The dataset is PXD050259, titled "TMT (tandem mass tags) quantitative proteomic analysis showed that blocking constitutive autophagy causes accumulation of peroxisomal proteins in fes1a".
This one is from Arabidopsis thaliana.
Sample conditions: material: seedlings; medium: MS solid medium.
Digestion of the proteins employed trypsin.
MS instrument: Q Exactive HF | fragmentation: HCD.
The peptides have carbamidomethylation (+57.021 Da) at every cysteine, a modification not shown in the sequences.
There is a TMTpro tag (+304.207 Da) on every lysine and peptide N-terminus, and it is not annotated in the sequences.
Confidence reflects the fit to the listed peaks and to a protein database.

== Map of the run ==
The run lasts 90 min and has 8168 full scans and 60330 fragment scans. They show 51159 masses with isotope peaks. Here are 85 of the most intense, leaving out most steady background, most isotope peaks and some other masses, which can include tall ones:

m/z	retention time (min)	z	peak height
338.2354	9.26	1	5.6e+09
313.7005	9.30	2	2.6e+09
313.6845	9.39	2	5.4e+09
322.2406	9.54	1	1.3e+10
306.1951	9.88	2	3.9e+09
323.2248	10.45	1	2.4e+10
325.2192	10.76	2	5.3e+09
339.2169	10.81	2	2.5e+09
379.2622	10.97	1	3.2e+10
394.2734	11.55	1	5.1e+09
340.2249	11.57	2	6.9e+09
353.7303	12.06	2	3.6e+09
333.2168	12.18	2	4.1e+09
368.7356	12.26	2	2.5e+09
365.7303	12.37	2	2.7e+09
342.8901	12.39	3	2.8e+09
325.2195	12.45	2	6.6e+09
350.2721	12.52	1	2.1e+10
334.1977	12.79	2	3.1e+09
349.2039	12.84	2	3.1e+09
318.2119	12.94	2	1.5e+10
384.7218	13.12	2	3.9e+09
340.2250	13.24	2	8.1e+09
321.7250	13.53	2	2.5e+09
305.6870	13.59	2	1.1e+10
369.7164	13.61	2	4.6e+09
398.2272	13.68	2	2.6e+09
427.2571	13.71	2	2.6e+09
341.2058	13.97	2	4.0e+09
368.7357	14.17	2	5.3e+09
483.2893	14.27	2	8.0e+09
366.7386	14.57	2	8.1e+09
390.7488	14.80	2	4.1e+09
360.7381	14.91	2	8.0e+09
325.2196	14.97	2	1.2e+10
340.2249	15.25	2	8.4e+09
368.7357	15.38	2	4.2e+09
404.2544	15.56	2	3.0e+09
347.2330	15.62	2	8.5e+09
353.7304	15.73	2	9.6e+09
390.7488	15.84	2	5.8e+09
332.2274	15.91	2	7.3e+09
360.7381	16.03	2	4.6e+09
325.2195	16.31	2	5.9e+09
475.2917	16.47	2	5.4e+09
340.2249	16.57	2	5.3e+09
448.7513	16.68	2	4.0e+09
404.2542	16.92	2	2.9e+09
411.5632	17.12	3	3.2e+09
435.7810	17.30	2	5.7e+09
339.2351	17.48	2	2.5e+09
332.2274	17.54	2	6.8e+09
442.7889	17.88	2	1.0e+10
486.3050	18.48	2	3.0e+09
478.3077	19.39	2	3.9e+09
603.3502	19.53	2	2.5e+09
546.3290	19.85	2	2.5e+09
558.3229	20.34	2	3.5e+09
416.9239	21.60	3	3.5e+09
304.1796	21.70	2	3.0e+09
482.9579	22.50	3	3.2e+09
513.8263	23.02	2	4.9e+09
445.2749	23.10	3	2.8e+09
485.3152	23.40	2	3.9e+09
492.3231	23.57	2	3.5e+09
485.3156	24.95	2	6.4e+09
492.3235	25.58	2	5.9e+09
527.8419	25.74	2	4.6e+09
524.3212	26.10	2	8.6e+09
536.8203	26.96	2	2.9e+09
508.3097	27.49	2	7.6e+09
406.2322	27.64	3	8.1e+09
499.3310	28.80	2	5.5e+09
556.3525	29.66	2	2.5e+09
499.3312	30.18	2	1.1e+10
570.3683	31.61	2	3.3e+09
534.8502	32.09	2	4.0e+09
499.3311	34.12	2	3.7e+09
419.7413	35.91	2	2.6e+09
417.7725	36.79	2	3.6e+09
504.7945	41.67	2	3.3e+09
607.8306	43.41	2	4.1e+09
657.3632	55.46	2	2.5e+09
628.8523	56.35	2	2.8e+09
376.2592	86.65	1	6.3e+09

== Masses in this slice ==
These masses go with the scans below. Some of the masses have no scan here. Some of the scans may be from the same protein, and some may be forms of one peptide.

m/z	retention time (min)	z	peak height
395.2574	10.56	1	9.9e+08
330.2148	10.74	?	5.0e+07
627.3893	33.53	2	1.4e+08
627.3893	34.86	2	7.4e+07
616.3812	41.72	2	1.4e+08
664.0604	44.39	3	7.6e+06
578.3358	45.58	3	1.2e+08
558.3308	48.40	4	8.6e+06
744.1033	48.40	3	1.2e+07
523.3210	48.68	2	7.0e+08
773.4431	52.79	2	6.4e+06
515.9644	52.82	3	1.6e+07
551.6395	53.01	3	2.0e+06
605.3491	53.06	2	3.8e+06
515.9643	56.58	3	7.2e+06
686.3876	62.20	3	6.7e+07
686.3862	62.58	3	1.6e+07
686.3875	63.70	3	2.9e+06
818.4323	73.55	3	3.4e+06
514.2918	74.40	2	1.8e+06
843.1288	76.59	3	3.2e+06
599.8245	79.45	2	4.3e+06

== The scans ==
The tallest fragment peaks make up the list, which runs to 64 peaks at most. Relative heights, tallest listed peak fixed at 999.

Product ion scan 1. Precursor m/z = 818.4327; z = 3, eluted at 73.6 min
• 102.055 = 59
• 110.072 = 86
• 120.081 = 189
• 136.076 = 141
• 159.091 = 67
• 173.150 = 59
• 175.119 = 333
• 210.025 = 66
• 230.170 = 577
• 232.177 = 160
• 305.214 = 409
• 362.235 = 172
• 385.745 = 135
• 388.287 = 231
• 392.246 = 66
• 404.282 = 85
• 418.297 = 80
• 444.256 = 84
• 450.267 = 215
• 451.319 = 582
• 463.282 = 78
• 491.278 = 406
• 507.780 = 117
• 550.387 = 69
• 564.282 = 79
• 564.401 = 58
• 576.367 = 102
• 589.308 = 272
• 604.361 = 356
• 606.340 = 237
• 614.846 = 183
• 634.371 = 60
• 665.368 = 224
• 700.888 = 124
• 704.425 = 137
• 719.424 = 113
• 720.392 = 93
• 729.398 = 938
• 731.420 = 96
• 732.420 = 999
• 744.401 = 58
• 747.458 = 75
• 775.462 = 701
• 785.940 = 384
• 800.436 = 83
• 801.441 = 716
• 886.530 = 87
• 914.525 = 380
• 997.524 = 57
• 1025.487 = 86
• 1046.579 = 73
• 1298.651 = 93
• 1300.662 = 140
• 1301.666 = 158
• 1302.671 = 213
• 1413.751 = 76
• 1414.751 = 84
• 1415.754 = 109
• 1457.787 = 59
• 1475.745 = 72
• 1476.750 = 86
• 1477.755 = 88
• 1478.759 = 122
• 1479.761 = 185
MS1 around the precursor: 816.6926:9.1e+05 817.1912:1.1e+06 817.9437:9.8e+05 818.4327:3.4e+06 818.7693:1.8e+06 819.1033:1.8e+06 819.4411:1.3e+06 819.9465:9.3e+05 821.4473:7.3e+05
Peak labels: none
Call: no confident match

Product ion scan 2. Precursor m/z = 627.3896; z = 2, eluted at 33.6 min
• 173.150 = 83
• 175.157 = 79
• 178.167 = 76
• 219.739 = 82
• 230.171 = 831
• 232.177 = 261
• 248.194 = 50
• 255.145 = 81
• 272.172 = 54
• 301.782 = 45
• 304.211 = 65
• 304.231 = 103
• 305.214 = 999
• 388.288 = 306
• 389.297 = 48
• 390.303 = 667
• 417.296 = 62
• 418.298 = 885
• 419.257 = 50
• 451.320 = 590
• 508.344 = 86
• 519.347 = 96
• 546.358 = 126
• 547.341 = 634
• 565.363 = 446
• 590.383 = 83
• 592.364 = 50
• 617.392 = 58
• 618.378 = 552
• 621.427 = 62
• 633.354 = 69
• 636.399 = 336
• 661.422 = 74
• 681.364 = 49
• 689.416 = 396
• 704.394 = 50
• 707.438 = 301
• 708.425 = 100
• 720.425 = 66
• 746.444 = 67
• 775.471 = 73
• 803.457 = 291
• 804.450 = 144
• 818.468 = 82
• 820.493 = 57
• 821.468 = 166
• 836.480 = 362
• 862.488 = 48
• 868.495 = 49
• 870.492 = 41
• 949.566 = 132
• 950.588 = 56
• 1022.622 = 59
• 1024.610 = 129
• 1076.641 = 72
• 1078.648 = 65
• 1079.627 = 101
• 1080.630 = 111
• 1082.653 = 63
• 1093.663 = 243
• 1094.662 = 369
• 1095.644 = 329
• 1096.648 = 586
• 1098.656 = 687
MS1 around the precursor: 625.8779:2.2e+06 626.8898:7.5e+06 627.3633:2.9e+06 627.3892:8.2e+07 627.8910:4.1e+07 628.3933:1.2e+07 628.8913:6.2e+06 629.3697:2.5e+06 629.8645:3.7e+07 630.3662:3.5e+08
Peak labels: 451.320: y1, 508.344: y2, 565.363: y3, 636.399: y4, 707.438: y5, 836.480: y6, 418.298: b1, 547.341: b2, 618.378: b3, 689.416: b4, 746.444: b5, 803.457: b6, 818.468: y6-H2O, 390.303: a1, 519.347: a2, 590.383: a3, 661.422: a4, 305.214: intact tag
Call: IEAAGGK (near certain, 99%)
Protein: Protein phosphatase 2C 56 (ABI1, P49597) (or a close relative)

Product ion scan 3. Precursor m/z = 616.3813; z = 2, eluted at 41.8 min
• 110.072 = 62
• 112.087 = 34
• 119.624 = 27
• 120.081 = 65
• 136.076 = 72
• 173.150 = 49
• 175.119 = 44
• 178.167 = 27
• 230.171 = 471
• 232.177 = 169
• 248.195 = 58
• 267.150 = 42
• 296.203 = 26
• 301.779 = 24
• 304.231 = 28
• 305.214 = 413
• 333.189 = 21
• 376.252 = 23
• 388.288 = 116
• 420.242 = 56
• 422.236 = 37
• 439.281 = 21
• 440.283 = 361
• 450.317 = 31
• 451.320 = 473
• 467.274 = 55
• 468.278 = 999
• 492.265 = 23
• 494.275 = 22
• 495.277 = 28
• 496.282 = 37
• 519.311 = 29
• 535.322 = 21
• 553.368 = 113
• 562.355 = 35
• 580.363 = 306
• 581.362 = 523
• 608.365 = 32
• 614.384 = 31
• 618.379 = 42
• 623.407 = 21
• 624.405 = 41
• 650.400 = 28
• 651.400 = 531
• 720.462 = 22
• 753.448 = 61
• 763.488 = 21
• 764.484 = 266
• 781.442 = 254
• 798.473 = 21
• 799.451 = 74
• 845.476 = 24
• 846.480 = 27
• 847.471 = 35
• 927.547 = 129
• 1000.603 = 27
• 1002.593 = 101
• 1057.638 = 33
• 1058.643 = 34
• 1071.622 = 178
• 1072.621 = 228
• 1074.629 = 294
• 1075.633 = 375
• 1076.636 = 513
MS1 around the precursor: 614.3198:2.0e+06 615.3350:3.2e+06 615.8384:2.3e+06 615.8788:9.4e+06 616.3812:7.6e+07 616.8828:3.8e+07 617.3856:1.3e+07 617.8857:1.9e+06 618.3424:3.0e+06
Peak labels: none
Call: not identified

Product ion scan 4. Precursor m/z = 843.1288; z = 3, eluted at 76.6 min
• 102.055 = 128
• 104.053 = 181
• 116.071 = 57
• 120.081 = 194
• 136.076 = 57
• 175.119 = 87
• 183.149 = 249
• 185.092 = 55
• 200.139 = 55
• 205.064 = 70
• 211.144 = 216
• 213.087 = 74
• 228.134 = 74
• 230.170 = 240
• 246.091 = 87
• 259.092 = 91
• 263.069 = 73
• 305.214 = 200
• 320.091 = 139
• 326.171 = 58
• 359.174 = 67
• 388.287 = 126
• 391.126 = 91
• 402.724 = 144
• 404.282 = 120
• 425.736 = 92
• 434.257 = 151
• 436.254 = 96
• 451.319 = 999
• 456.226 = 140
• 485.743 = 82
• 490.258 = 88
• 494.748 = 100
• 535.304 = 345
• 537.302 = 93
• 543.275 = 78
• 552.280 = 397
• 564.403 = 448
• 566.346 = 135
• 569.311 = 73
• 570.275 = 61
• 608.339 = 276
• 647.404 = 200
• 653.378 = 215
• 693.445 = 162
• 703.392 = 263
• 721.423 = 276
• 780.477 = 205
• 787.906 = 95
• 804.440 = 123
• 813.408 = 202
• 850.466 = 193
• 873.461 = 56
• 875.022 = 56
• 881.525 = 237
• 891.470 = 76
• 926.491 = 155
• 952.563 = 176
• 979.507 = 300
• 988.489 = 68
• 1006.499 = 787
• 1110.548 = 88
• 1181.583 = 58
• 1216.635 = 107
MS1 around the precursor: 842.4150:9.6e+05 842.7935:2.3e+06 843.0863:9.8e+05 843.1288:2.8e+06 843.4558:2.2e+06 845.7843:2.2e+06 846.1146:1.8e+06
Peak labels: 451.319: y1, 564.403: y2, 693.445: y3, 780.477: y4, 881.525: y5, 952.563: y6, 434.257: b1, 535.304: b2, 703.392: b4, 804.440: b5, 891.470: b6, 1006.499: b7, 1216.635: b9, 873.461: b6-H2O, 988.489: b7-H2O, 183.149: internal PL-CO, 185.092: internal DP-CO, 200.139: internal NL-CO, 211.144: internal PL, 213.087: internal DP, 228.134: internal NL, 246.091: internal MN, 326.171: internal DPL, 359.174: internal LMN, 456.226: internal PLMN, 569.311: internal PLMNL, 102.055: imm(E), 104.053: imm(M), 305.214: intact tag
Call: ETPATSDPLMNLATSEIK via the M+1 peak (near certain, 99%)
Protein: ABC transporter G family member 12 (ABCG12, Q9C8K2)

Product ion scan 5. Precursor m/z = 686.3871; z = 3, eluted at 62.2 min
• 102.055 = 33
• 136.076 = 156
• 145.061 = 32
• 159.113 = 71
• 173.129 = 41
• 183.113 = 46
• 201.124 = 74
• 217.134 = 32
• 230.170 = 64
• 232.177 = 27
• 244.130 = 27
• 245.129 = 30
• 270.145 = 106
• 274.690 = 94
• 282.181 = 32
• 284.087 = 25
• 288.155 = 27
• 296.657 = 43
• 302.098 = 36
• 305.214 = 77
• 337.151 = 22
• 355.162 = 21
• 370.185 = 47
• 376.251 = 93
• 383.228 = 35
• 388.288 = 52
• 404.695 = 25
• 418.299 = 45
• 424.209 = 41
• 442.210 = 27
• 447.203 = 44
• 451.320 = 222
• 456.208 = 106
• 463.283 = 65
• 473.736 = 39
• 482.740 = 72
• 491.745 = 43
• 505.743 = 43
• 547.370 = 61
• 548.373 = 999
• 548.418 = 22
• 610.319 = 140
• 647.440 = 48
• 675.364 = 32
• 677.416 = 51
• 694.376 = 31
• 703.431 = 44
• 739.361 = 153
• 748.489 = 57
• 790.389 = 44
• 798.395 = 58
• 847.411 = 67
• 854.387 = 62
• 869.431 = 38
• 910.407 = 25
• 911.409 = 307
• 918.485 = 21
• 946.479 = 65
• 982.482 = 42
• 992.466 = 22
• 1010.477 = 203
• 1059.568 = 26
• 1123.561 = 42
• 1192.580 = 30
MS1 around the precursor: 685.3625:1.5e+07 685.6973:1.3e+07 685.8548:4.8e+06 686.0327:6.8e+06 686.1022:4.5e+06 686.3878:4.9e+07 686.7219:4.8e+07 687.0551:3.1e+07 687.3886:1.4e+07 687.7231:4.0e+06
Peak labels: 451.320: y1, 548.373: y2, 274.690: y2++, 647.440: y3, 748.489: y4, 376.251: b1, 463.283: b2, 610.319: b3, 739.361: b4, 854.387: b5, 911.409: b6, 1010.477: b7, 1123.561: b8, 675.364: b4-CH4SO, 790.389: b5-CH4SO, 847.411: b6-CH4SO, 946.479: b7-CH4SO, 992.466: b7-H2O, 1059.568: b8-CH4SO, 1192.580: b9-H2O, 982.482: a7, 173.129: internal LS-CO, 183.113: internal LS-H2O, 201.124: internal LS, 270.145: internal SVT-H2O, 284.087: internal EN[+0.9840]G-H2O, 288.155: internal SVT, 302.098: internal EN[+0.9840]G, 102.055: imm(E), 305.214: intact tag
Call: ASM[+15.9949]EN[+0.9840]GVLSVTVPK (near certain, 99%)
Protein: 17.6 kDa class I heat shock protein 3 (HSP17.6C, P13853) (or a close relative)

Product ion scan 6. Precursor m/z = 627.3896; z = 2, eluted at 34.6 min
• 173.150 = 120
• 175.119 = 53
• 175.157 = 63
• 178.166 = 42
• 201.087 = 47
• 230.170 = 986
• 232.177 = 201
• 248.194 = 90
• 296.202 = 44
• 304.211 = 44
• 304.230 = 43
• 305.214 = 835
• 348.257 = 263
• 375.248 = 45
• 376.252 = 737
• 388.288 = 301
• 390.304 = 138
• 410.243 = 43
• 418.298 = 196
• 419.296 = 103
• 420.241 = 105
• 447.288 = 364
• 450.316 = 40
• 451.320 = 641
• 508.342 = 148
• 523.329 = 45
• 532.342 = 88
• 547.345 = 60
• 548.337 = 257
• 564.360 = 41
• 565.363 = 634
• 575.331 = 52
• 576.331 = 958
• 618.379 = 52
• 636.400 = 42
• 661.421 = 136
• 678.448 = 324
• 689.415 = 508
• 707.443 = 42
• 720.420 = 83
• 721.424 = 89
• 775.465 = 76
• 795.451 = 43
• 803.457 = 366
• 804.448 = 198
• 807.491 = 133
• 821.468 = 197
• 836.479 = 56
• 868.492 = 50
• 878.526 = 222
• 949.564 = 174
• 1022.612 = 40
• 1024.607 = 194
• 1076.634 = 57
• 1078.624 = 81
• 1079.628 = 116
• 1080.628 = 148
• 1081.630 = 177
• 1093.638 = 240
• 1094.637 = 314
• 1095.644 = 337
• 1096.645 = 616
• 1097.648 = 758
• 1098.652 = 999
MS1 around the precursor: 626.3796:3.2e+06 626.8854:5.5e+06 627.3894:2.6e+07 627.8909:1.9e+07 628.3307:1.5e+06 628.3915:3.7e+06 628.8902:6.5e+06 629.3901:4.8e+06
The same precursor as scan 2. The peaks in common include that scan's b4, b6, y1, y2, y3, y4, y5 and y6.
Peak labels: 451.320: y1, 508.342: y2, 565.363: y3, 636.400: y4, 707.443: y5, 836.479: y6, 418.298: b1, 547.345: b2, 618.379: b3, 689.415: b4, 803.457: b6, 548.337: y3-NH3, 390.304: a1, 661.421: a4, 775.465: a6, 305.214: intact tag
Call: IEAAGGK (very likely, 90%)
Protein: Protein phosphatase 2C 56 (ABI1, P49597) (or a close relative)

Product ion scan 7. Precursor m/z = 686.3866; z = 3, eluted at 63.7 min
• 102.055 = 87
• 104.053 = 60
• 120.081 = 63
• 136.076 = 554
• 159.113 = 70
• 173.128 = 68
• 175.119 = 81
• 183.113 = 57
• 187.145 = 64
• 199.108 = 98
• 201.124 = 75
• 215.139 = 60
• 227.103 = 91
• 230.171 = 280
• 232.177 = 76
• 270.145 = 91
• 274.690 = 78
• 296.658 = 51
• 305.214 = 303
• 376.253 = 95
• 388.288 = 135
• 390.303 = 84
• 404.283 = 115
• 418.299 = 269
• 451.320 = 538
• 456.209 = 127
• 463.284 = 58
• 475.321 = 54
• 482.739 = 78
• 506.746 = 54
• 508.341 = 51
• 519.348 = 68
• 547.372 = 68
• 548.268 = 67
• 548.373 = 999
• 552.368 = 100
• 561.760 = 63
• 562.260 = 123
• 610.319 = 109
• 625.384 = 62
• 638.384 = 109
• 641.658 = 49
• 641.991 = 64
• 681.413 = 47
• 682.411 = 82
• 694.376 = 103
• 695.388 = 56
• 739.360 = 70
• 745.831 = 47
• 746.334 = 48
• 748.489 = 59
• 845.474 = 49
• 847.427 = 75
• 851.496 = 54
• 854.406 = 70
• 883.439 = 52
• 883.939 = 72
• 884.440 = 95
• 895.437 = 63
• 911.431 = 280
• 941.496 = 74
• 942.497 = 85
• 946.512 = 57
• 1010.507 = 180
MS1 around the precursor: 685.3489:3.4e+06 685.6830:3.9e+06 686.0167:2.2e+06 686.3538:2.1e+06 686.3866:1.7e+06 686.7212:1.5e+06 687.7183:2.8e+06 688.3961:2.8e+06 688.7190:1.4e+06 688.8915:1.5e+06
The same precursor as scan 5, but 2 min later. Recurring here: that scan's b1, b2, b3, b4, y1, y2, y2++ and y4.
Peak labels: 451.320: y1, 548.373: y2, 274.690: y2++, 748.489: y4, 376.253: b1, 463.284: b2, 610.319: b3, 739.360: b4, 102.055: imm(E), 104.053: imm(M), 305.214: intact tag
Call: ASM[+15.9949]EN[+0.9840]GVLSVTVPK (very likely, 90%)
Protein: 17.6 kDa class I heat shock protein 3 (HSP17.6C, P13853) (or a close relative)

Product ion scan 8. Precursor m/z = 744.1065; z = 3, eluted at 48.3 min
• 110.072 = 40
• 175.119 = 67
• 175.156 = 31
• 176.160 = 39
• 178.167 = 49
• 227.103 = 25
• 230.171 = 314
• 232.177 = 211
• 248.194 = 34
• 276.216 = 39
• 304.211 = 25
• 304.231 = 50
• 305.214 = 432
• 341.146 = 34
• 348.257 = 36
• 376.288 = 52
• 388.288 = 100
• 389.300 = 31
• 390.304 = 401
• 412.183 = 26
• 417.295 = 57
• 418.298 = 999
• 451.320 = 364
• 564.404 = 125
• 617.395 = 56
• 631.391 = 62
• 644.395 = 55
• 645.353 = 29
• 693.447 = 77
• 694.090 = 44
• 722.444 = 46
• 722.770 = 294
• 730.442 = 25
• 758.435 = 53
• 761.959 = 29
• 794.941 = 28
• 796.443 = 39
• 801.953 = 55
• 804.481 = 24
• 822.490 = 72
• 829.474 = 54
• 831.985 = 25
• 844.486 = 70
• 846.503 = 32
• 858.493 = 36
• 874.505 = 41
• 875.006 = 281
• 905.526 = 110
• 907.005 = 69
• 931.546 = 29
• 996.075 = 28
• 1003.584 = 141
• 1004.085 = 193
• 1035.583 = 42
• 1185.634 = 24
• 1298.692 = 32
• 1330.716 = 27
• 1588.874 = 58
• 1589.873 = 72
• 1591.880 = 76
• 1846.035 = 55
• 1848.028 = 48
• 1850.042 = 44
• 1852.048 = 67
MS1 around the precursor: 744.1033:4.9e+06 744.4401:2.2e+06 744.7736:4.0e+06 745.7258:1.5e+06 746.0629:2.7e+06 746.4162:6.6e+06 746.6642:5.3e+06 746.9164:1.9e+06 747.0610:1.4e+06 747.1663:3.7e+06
Peak labels: 451.320: y1, 564.404: y2, 693.447: y3, 822.490: y4, 907.005: y10++, 418.298: b1, 644.395: b3, 758.435: b4, 829.474: b5, 631.391: b6++, 804.481: y4-H2O, 905.526: y5-CH4SO, 875.006: y10-CH4SO++, 390.304: a1, 730.442: a4, 722.770: parent-CH4SO+++, 341.146: internal PEN, 412.183: internal PENA, 844.486: internal PENAK, 305.214: intact tag
Call: LPENAKM[+15.9949]EEIK (near certain, 99%)
Protein: 17.6 kDa class I heat shock protein 3 (HSP17.6C, P13853)

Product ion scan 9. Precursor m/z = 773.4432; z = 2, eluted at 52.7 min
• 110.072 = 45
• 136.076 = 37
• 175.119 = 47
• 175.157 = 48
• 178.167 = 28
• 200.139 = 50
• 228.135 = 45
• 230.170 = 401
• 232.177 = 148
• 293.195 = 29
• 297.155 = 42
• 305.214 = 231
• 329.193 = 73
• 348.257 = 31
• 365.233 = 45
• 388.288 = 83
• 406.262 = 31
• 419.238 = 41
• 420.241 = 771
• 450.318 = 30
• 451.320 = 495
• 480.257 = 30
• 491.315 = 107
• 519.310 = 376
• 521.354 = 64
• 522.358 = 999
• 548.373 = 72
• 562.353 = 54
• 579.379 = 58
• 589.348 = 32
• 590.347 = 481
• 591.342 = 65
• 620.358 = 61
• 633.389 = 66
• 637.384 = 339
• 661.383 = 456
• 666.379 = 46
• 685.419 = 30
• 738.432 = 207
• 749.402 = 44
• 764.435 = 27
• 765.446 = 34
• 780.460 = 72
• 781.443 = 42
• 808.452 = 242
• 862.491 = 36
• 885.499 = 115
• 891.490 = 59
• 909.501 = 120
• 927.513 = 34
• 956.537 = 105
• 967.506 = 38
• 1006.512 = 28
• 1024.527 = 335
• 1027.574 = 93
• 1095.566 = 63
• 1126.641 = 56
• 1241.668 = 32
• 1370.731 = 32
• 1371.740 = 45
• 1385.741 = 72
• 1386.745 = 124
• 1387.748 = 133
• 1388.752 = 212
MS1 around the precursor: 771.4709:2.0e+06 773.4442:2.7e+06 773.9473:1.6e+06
Peak labels: 451.320: y1, 522.358: y2, 637.384: y3, 738.432: y4, 885.499: y5, 956.537: y6, 1027.574: y7, 1126.641: y8, 420.241: b1, 519.310: b2, 590.347: b3, 661.383: b4, 808.452: b5, 909.501: b6, 1024.527: b7, 1095.566: b8, 620.358: y3-NH3, 891.490: b6-H2O, 1006.512: b7-H2O, 491.315: a2, 562.353: a3, 633.389: a4, 780.460: a5, 764.435: parent-H2O++, 305.214: intact tag
Call: DVAAFTN[+0.9840]AK (near certain, 99%)
Protein: 17.6 kDa class I heat shock protein 3 (HSP17.6C, P13853) (or a close relative)

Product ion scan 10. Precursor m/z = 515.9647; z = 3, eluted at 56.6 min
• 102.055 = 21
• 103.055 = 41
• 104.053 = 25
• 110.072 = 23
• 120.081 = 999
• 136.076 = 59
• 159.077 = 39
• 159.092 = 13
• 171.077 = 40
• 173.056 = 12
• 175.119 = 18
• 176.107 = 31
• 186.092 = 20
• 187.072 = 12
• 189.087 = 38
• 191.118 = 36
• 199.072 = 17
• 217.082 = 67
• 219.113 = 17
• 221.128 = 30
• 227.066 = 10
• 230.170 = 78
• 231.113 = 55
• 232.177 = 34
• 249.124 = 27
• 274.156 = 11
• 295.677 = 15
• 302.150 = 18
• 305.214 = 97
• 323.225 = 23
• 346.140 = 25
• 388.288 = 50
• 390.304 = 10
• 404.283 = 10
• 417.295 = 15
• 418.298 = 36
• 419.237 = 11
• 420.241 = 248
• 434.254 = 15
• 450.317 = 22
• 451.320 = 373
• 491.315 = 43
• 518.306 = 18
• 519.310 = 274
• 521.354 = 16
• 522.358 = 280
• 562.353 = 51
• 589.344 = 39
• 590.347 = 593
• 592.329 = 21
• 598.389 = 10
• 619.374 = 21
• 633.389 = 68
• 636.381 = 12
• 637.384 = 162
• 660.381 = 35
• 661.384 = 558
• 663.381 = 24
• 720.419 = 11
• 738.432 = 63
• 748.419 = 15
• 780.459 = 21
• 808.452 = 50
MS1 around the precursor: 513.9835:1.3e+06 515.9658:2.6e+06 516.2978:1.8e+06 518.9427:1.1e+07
The same neutral mass as scan 9, in a different charge state, but 4 min later. The peaks in common include that scan's b2, b3, b4, b5, y1, y2, y3 and y4.
Peak labels: 451.320: y1, 522.358: y2, 637.384: y3, 738.432: y4, 420.241: b1, 519.310: b2, 590.347: b3, 661.384: b4, 808.452: b5, 619.374: y3-H2O, 720.419: y4-H2O, 491.315: a2, 562.353: a3, 633.389: a4, 780.459: a5, 159.077: internal N[+0.9840]A-CO, 187.072: internal N[+0.9840]A, 189.087: internal TN[+0.9840]-CO, 191.118: internal AF-CO, 199.072: internal TN[+0.9840]-H2O, 217.082: internal TN[+0.9840], 219.113: internal AF, 221.128: internal FT-CO, 231.113: internal FT-H2O, 249.124: internal FT, 120.081: imm(F), 305.214: intact tag
Call: DVAAFTN[+0.9840]AK (very likely, 90%)
Protein: 17.6 kDa class I heat shock protein 3 (HSP17.6C, P13853) (or a close relative)

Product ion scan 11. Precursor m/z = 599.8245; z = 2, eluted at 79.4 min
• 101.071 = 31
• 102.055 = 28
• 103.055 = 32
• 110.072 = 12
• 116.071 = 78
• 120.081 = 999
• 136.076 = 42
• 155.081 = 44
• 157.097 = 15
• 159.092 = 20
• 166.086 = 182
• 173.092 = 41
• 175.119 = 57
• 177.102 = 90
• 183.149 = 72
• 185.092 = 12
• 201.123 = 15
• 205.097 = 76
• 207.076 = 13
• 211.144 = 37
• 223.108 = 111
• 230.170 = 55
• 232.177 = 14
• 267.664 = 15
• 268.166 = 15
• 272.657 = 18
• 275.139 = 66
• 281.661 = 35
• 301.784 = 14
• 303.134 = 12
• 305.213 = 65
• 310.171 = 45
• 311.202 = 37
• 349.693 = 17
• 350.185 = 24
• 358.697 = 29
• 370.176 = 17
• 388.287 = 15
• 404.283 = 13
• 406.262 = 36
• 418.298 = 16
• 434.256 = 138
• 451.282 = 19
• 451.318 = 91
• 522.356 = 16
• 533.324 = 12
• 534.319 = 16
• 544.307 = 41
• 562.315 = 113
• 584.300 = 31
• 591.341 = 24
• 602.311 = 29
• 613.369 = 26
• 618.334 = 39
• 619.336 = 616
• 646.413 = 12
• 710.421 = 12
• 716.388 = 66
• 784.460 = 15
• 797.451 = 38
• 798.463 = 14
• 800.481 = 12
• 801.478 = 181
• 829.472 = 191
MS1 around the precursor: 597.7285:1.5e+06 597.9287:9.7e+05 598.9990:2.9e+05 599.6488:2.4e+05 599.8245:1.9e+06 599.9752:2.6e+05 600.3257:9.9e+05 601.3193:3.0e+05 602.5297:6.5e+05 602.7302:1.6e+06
Peak labels: 166.086: y1, 223.108: y2, 370.176: y3, 434.256: b1, 562.315: b2, 619.336: b3, 716.388: b4, 829.472: b5, 205.097: y2-H2O, 544.307: b2-H2O, 602.311: b3-NH3, 406.262: a1, 534.319: a2, 591.341: a3, 801.478: a5, 155.081: internal GP, 183.149: internal PL-CO, 211.144: internal PL, 268.166: internal GPL, 101.071: imm(Q), 102.055: imm(E), 120.081: imm(F), 305.213: intact tag
Call: EQGPLFGF (near certain, 99%)
Protein: Photosystem II 22 kDa protein, chloroplastic (PSBS, Q9XF91)

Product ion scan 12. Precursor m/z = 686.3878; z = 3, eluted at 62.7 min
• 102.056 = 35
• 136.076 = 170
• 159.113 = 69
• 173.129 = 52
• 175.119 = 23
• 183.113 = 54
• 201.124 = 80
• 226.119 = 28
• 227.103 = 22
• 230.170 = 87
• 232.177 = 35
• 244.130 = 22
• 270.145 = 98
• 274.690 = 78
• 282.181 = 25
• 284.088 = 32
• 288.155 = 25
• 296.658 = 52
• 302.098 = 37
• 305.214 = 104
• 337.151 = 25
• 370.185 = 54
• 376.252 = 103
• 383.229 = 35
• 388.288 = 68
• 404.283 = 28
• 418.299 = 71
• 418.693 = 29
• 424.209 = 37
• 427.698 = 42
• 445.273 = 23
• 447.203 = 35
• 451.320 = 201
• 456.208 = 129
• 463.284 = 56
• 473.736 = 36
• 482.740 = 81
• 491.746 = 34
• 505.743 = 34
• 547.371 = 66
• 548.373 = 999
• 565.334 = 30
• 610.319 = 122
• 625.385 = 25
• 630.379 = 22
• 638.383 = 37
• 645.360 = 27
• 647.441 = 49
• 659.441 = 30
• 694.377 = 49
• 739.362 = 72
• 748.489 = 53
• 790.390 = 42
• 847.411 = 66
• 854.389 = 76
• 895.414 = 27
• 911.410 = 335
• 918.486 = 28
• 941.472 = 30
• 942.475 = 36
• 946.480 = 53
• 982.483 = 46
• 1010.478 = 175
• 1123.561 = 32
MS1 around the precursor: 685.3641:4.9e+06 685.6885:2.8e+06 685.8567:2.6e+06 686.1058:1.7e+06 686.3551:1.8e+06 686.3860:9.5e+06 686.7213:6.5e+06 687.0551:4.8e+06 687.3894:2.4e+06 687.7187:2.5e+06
The same precursor as scan 5. The peaks in common include scan 5's b6, b7, b8, y1, y2, y2++, y3 and y4.
Peak labels: 451.320: y1, 548.373: y2, 274.690: y2++, 647.441: y3, 748.489: y4, 376.252: b1, 463.284: b2, 610.319: b3, 739.362: b4, 854.389: b5, 911.410: b6, 1010.478: b7, 1123.561: b8, 445.273: b2-H2O, 790.390: b5-CH4SO, 847.411: b6-CH4SO, 946.480: b7-CH4SO, 982.483: a7, 173.129: internal LS-CO, 183.113: internal LS-H2O, 201.124: internal LS, 270.145: internal SVT-H2O, 284.088: internal EN[+0.9840]G-H2O, 288.155: internal SVT, 302.098: internal EN[+0.9840]G, 102.056: imm(E), 305.214: intact tag
Call: ASM[+15.9949]EN[+0.9840]GVLSVTVPK (near certain, 99%)
Protein: 17.6 kDa class I heat shock protein 3 (HSP17.6C, P13853) (or a close relative)

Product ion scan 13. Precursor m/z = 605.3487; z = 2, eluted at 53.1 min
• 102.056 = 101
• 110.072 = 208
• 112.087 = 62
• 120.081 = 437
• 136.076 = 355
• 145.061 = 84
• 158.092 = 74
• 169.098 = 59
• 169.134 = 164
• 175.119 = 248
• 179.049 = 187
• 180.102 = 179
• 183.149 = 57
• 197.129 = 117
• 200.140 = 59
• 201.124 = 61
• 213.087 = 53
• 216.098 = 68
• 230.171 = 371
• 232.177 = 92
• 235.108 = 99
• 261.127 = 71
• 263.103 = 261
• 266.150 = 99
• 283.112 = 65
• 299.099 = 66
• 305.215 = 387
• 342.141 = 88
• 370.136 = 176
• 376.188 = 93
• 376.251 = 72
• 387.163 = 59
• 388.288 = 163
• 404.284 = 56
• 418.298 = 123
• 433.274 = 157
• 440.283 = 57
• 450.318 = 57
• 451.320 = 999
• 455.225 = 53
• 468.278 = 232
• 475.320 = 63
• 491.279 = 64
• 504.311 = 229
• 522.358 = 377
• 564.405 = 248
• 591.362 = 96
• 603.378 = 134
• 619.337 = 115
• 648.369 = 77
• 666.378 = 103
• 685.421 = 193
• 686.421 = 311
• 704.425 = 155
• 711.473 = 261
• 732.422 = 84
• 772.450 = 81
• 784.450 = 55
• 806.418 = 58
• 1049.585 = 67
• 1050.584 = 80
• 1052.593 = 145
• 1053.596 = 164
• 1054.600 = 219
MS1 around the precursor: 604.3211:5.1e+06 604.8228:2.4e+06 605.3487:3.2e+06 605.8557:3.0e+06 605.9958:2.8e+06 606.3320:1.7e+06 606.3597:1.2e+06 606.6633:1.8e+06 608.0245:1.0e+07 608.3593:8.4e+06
Peak labels: 175.119: y1, 591.362: y5, 376.251: b1, 619.337: b3, 732.422: b4, 158.092: y1-NH3, 704.425: a4, 102.056: imm(E), 112.087: imm(R-NH3), 120.081: imm(F), 305.215: intact tag
Call: ANELFVGR (very likely, 90%)
Protein: Photosystem II 22 kDa protein, chloroplastic (PSBS, Q9XF91)

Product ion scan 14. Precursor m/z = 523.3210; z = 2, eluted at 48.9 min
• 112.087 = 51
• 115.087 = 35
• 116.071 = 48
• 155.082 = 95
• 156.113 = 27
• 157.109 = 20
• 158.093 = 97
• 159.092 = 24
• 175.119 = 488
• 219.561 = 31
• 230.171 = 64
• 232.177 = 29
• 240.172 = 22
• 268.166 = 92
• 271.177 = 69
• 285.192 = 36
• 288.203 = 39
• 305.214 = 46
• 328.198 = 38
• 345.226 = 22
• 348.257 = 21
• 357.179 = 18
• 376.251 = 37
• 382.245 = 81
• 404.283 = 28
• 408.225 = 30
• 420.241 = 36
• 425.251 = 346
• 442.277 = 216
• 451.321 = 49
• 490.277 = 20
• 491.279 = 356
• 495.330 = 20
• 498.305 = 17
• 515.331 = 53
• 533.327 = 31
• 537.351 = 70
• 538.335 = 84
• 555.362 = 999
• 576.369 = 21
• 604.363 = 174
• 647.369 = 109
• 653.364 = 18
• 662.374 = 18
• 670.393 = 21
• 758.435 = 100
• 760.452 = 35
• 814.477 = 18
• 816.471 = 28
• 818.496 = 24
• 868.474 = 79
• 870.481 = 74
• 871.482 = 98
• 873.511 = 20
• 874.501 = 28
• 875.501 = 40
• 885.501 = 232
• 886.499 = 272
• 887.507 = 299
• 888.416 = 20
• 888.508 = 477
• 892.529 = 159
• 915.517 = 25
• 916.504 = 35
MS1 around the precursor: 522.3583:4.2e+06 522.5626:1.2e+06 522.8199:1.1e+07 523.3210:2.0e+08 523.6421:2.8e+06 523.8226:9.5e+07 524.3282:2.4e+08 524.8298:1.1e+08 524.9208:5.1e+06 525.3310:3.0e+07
Peak labels: 175.119: y1, 288.203: y2, 345.226: y3, 442.277: y4, 555.362: y5, 670.393: y6, 376.251: b1, 491.279: b2, 604.363: b3, 758.435: b5, 157.109: y1-H2O, 158.093: y1-NH3, 271.177: y2-NH3, 328.198: y3-NH3, 425.251: y4-NH3, 538.335: y5-NH3, 653.364: y6-NH3, 348.257: a1, 576.369: a3, 155.082: internal PG, 268.166: internal LPG, 112.087: imm(R-NH3), 305.214: intact tag
Call: ADLPGLR (near certain, 99%)
Protein: 17.6 kDa class I heat shock protein 3 (HSP17.6C, P13853)

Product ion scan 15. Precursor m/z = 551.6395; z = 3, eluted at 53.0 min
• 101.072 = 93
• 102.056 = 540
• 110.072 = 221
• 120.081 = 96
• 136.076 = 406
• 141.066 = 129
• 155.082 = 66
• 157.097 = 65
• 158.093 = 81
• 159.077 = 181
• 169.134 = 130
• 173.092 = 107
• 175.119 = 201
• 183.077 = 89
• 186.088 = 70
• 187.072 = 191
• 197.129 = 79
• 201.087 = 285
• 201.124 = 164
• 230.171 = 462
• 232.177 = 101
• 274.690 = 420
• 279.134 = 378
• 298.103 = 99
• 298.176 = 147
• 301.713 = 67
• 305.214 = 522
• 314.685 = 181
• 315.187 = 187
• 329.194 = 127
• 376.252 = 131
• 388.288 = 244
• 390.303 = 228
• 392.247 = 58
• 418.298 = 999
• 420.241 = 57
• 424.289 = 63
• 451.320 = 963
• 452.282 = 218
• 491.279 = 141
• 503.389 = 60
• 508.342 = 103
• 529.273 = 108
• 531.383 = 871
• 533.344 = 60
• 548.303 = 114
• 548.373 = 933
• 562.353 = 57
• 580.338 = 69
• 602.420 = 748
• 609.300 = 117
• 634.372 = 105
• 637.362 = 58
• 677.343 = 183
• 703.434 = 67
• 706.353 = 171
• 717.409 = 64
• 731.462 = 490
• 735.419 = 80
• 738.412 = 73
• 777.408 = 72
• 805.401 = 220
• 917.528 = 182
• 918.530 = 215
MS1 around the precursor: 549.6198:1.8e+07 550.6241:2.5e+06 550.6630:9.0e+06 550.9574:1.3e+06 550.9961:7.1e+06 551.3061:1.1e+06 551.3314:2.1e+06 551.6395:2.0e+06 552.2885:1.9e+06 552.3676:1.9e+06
Peak labels: 175.119: y1, 329.194: y3, 529.273: y5, 418.298: b1, 531.383: b2, 703.434: b4, 158.093: y1-NH3, 609.300: y12-H2O++, 390.303: a1, 503.389: a2, 102.056: imm(E), 110.072: imm(H), 305.214: intact tag
Call: LLDGLNGHAEPGR (near certain, 98%)
Protein: ABC transporter G family member 12 (ABCG12, Q9C8K2)

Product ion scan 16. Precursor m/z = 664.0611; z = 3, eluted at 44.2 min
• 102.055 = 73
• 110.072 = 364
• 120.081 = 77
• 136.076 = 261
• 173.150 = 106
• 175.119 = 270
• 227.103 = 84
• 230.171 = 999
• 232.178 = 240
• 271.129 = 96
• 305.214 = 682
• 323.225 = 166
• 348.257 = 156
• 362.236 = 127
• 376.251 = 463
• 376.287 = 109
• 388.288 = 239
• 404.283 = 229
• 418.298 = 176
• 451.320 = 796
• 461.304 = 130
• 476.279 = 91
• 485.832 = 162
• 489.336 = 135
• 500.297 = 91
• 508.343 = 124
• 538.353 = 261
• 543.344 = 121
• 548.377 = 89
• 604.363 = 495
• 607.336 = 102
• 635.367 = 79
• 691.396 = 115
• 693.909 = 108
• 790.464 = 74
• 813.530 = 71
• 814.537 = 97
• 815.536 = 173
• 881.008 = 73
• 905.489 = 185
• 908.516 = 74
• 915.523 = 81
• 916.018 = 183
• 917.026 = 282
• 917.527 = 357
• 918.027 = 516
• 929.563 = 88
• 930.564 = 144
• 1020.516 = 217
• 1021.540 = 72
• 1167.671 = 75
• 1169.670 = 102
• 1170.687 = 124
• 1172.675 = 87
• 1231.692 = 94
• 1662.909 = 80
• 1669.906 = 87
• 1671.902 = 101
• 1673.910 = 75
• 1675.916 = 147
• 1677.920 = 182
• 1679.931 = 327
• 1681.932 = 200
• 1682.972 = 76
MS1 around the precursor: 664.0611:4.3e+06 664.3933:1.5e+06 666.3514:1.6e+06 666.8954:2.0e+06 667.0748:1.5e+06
Peak labels: 451.320: y1, 538.353: y2, 485.832: y3++, 543.344: y4++, 693.909: y7++, 376.251: b1, 489.336: b2, 604.363: b3, 691.396: b4, 790.464: b5, 905.489: b6, 1020.516: b7, 348.257: a1, 635.367: internal DKS, 305.214: intact tag
Call: ALDSVDDKSK (near certain, 99%)
Protein: Methyl-CpG-binding domain-containing protein 11 (MBD11, Q9LW00)

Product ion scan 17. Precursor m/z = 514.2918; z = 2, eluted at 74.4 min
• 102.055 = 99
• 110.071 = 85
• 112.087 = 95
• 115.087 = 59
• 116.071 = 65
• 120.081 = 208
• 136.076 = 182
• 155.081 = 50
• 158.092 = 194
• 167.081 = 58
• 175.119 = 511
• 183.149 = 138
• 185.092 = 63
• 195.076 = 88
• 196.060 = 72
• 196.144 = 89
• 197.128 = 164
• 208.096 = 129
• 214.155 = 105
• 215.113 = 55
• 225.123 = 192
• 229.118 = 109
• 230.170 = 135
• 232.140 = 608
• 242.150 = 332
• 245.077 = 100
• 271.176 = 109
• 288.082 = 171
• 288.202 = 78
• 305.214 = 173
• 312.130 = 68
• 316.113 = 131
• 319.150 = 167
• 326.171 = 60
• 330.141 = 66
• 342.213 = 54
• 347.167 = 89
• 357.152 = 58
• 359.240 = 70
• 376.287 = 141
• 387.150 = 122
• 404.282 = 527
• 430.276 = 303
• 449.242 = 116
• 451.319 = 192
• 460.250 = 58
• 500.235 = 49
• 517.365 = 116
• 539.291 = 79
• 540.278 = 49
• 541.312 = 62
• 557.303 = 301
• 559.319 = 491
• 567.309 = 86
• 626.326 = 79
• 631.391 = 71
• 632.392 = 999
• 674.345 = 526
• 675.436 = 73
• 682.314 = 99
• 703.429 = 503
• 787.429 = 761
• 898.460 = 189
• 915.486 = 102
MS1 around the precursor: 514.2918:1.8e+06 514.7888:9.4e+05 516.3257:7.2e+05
Peak labels: none
Call: no peptide assigned

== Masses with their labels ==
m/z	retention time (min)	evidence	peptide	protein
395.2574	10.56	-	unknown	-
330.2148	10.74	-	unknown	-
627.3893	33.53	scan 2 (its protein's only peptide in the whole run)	IEAAGGK	ABI1 (or a close relative) (rests on one peptide)
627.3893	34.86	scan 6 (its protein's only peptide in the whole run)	IEAAGGK	ABI1 (or a close relative) (rests on one peptide)
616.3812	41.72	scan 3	unknown	-
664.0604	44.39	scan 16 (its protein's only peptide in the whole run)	ALDSVDDKSK	MBD11 (rests on one peptide)
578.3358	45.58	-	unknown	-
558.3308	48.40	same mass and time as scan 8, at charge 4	LPENAKM[+15.9949]EEIK	HSP17.6C
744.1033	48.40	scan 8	LPENAKM[+15.9949]EEIK	HSP17.6C
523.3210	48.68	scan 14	ADLPGLR	HSP17.6C
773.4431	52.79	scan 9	DVAAFTN[+0.9840]AK	HSP17.6C (or a close relative)
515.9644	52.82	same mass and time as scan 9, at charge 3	DVAAFTN[+0.9840]AK	HSP17.6C (or a close relative)
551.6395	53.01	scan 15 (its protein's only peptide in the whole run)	LLDGLNGHAEPGR	ABCG12 (rests on one peptide)
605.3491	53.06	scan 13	ANELFVGR	PSBS
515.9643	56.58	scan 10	DVAAFTN[+0.9840]AK	HSP17.6C (or a close relative)
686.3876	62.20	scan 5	ASM[+15.9949]EN[+0.9840]GVLSVTVPK	HSP17.6C (or a close relative)
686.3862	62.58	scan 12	ASM[+15.9949]EN[+0.9840]GVLSVTVPK	HSP17.6C (or a close relative)
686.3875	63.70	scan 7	ASM[+15.9949]EN[+0.9840]GVLSVTVPK	HSP17.6C (or a close relative)
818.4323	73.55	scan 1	unknown	-
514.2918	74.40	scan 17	unknown	-
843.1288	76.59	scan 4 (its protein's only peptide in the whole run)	ETPATSDPLMNLATSEIK via the M+1 peak	ABCG12 (rests on one peptide)
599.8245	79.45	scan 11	EQGPLFGF	PSBS

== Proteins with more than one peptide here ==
- Scans 4 and 15: 2 peptides of ABC transporter G family member 12 (ABCG12, Q9C8K2). These scans cover residues 44-56 and 300-317 of its 687 residues.
- Scans 5, 7, 8, 9, 10, 12 and 14: 4 peptides of 17.6 kDa class I heat shock protein 3 (HSP17.6C, P13853). These scans cover residues 43-51, 65-71 and 118-142 of its 157 residues. 2 of the peptides could also come from a close relative.
- Scans 11 and 13: 2 peptides of Photosystem II 22 kDa protein, chloroplastic (PSBS, Q9XF91). These scans cover residues 88-95 and 182-189 of its 265 residues.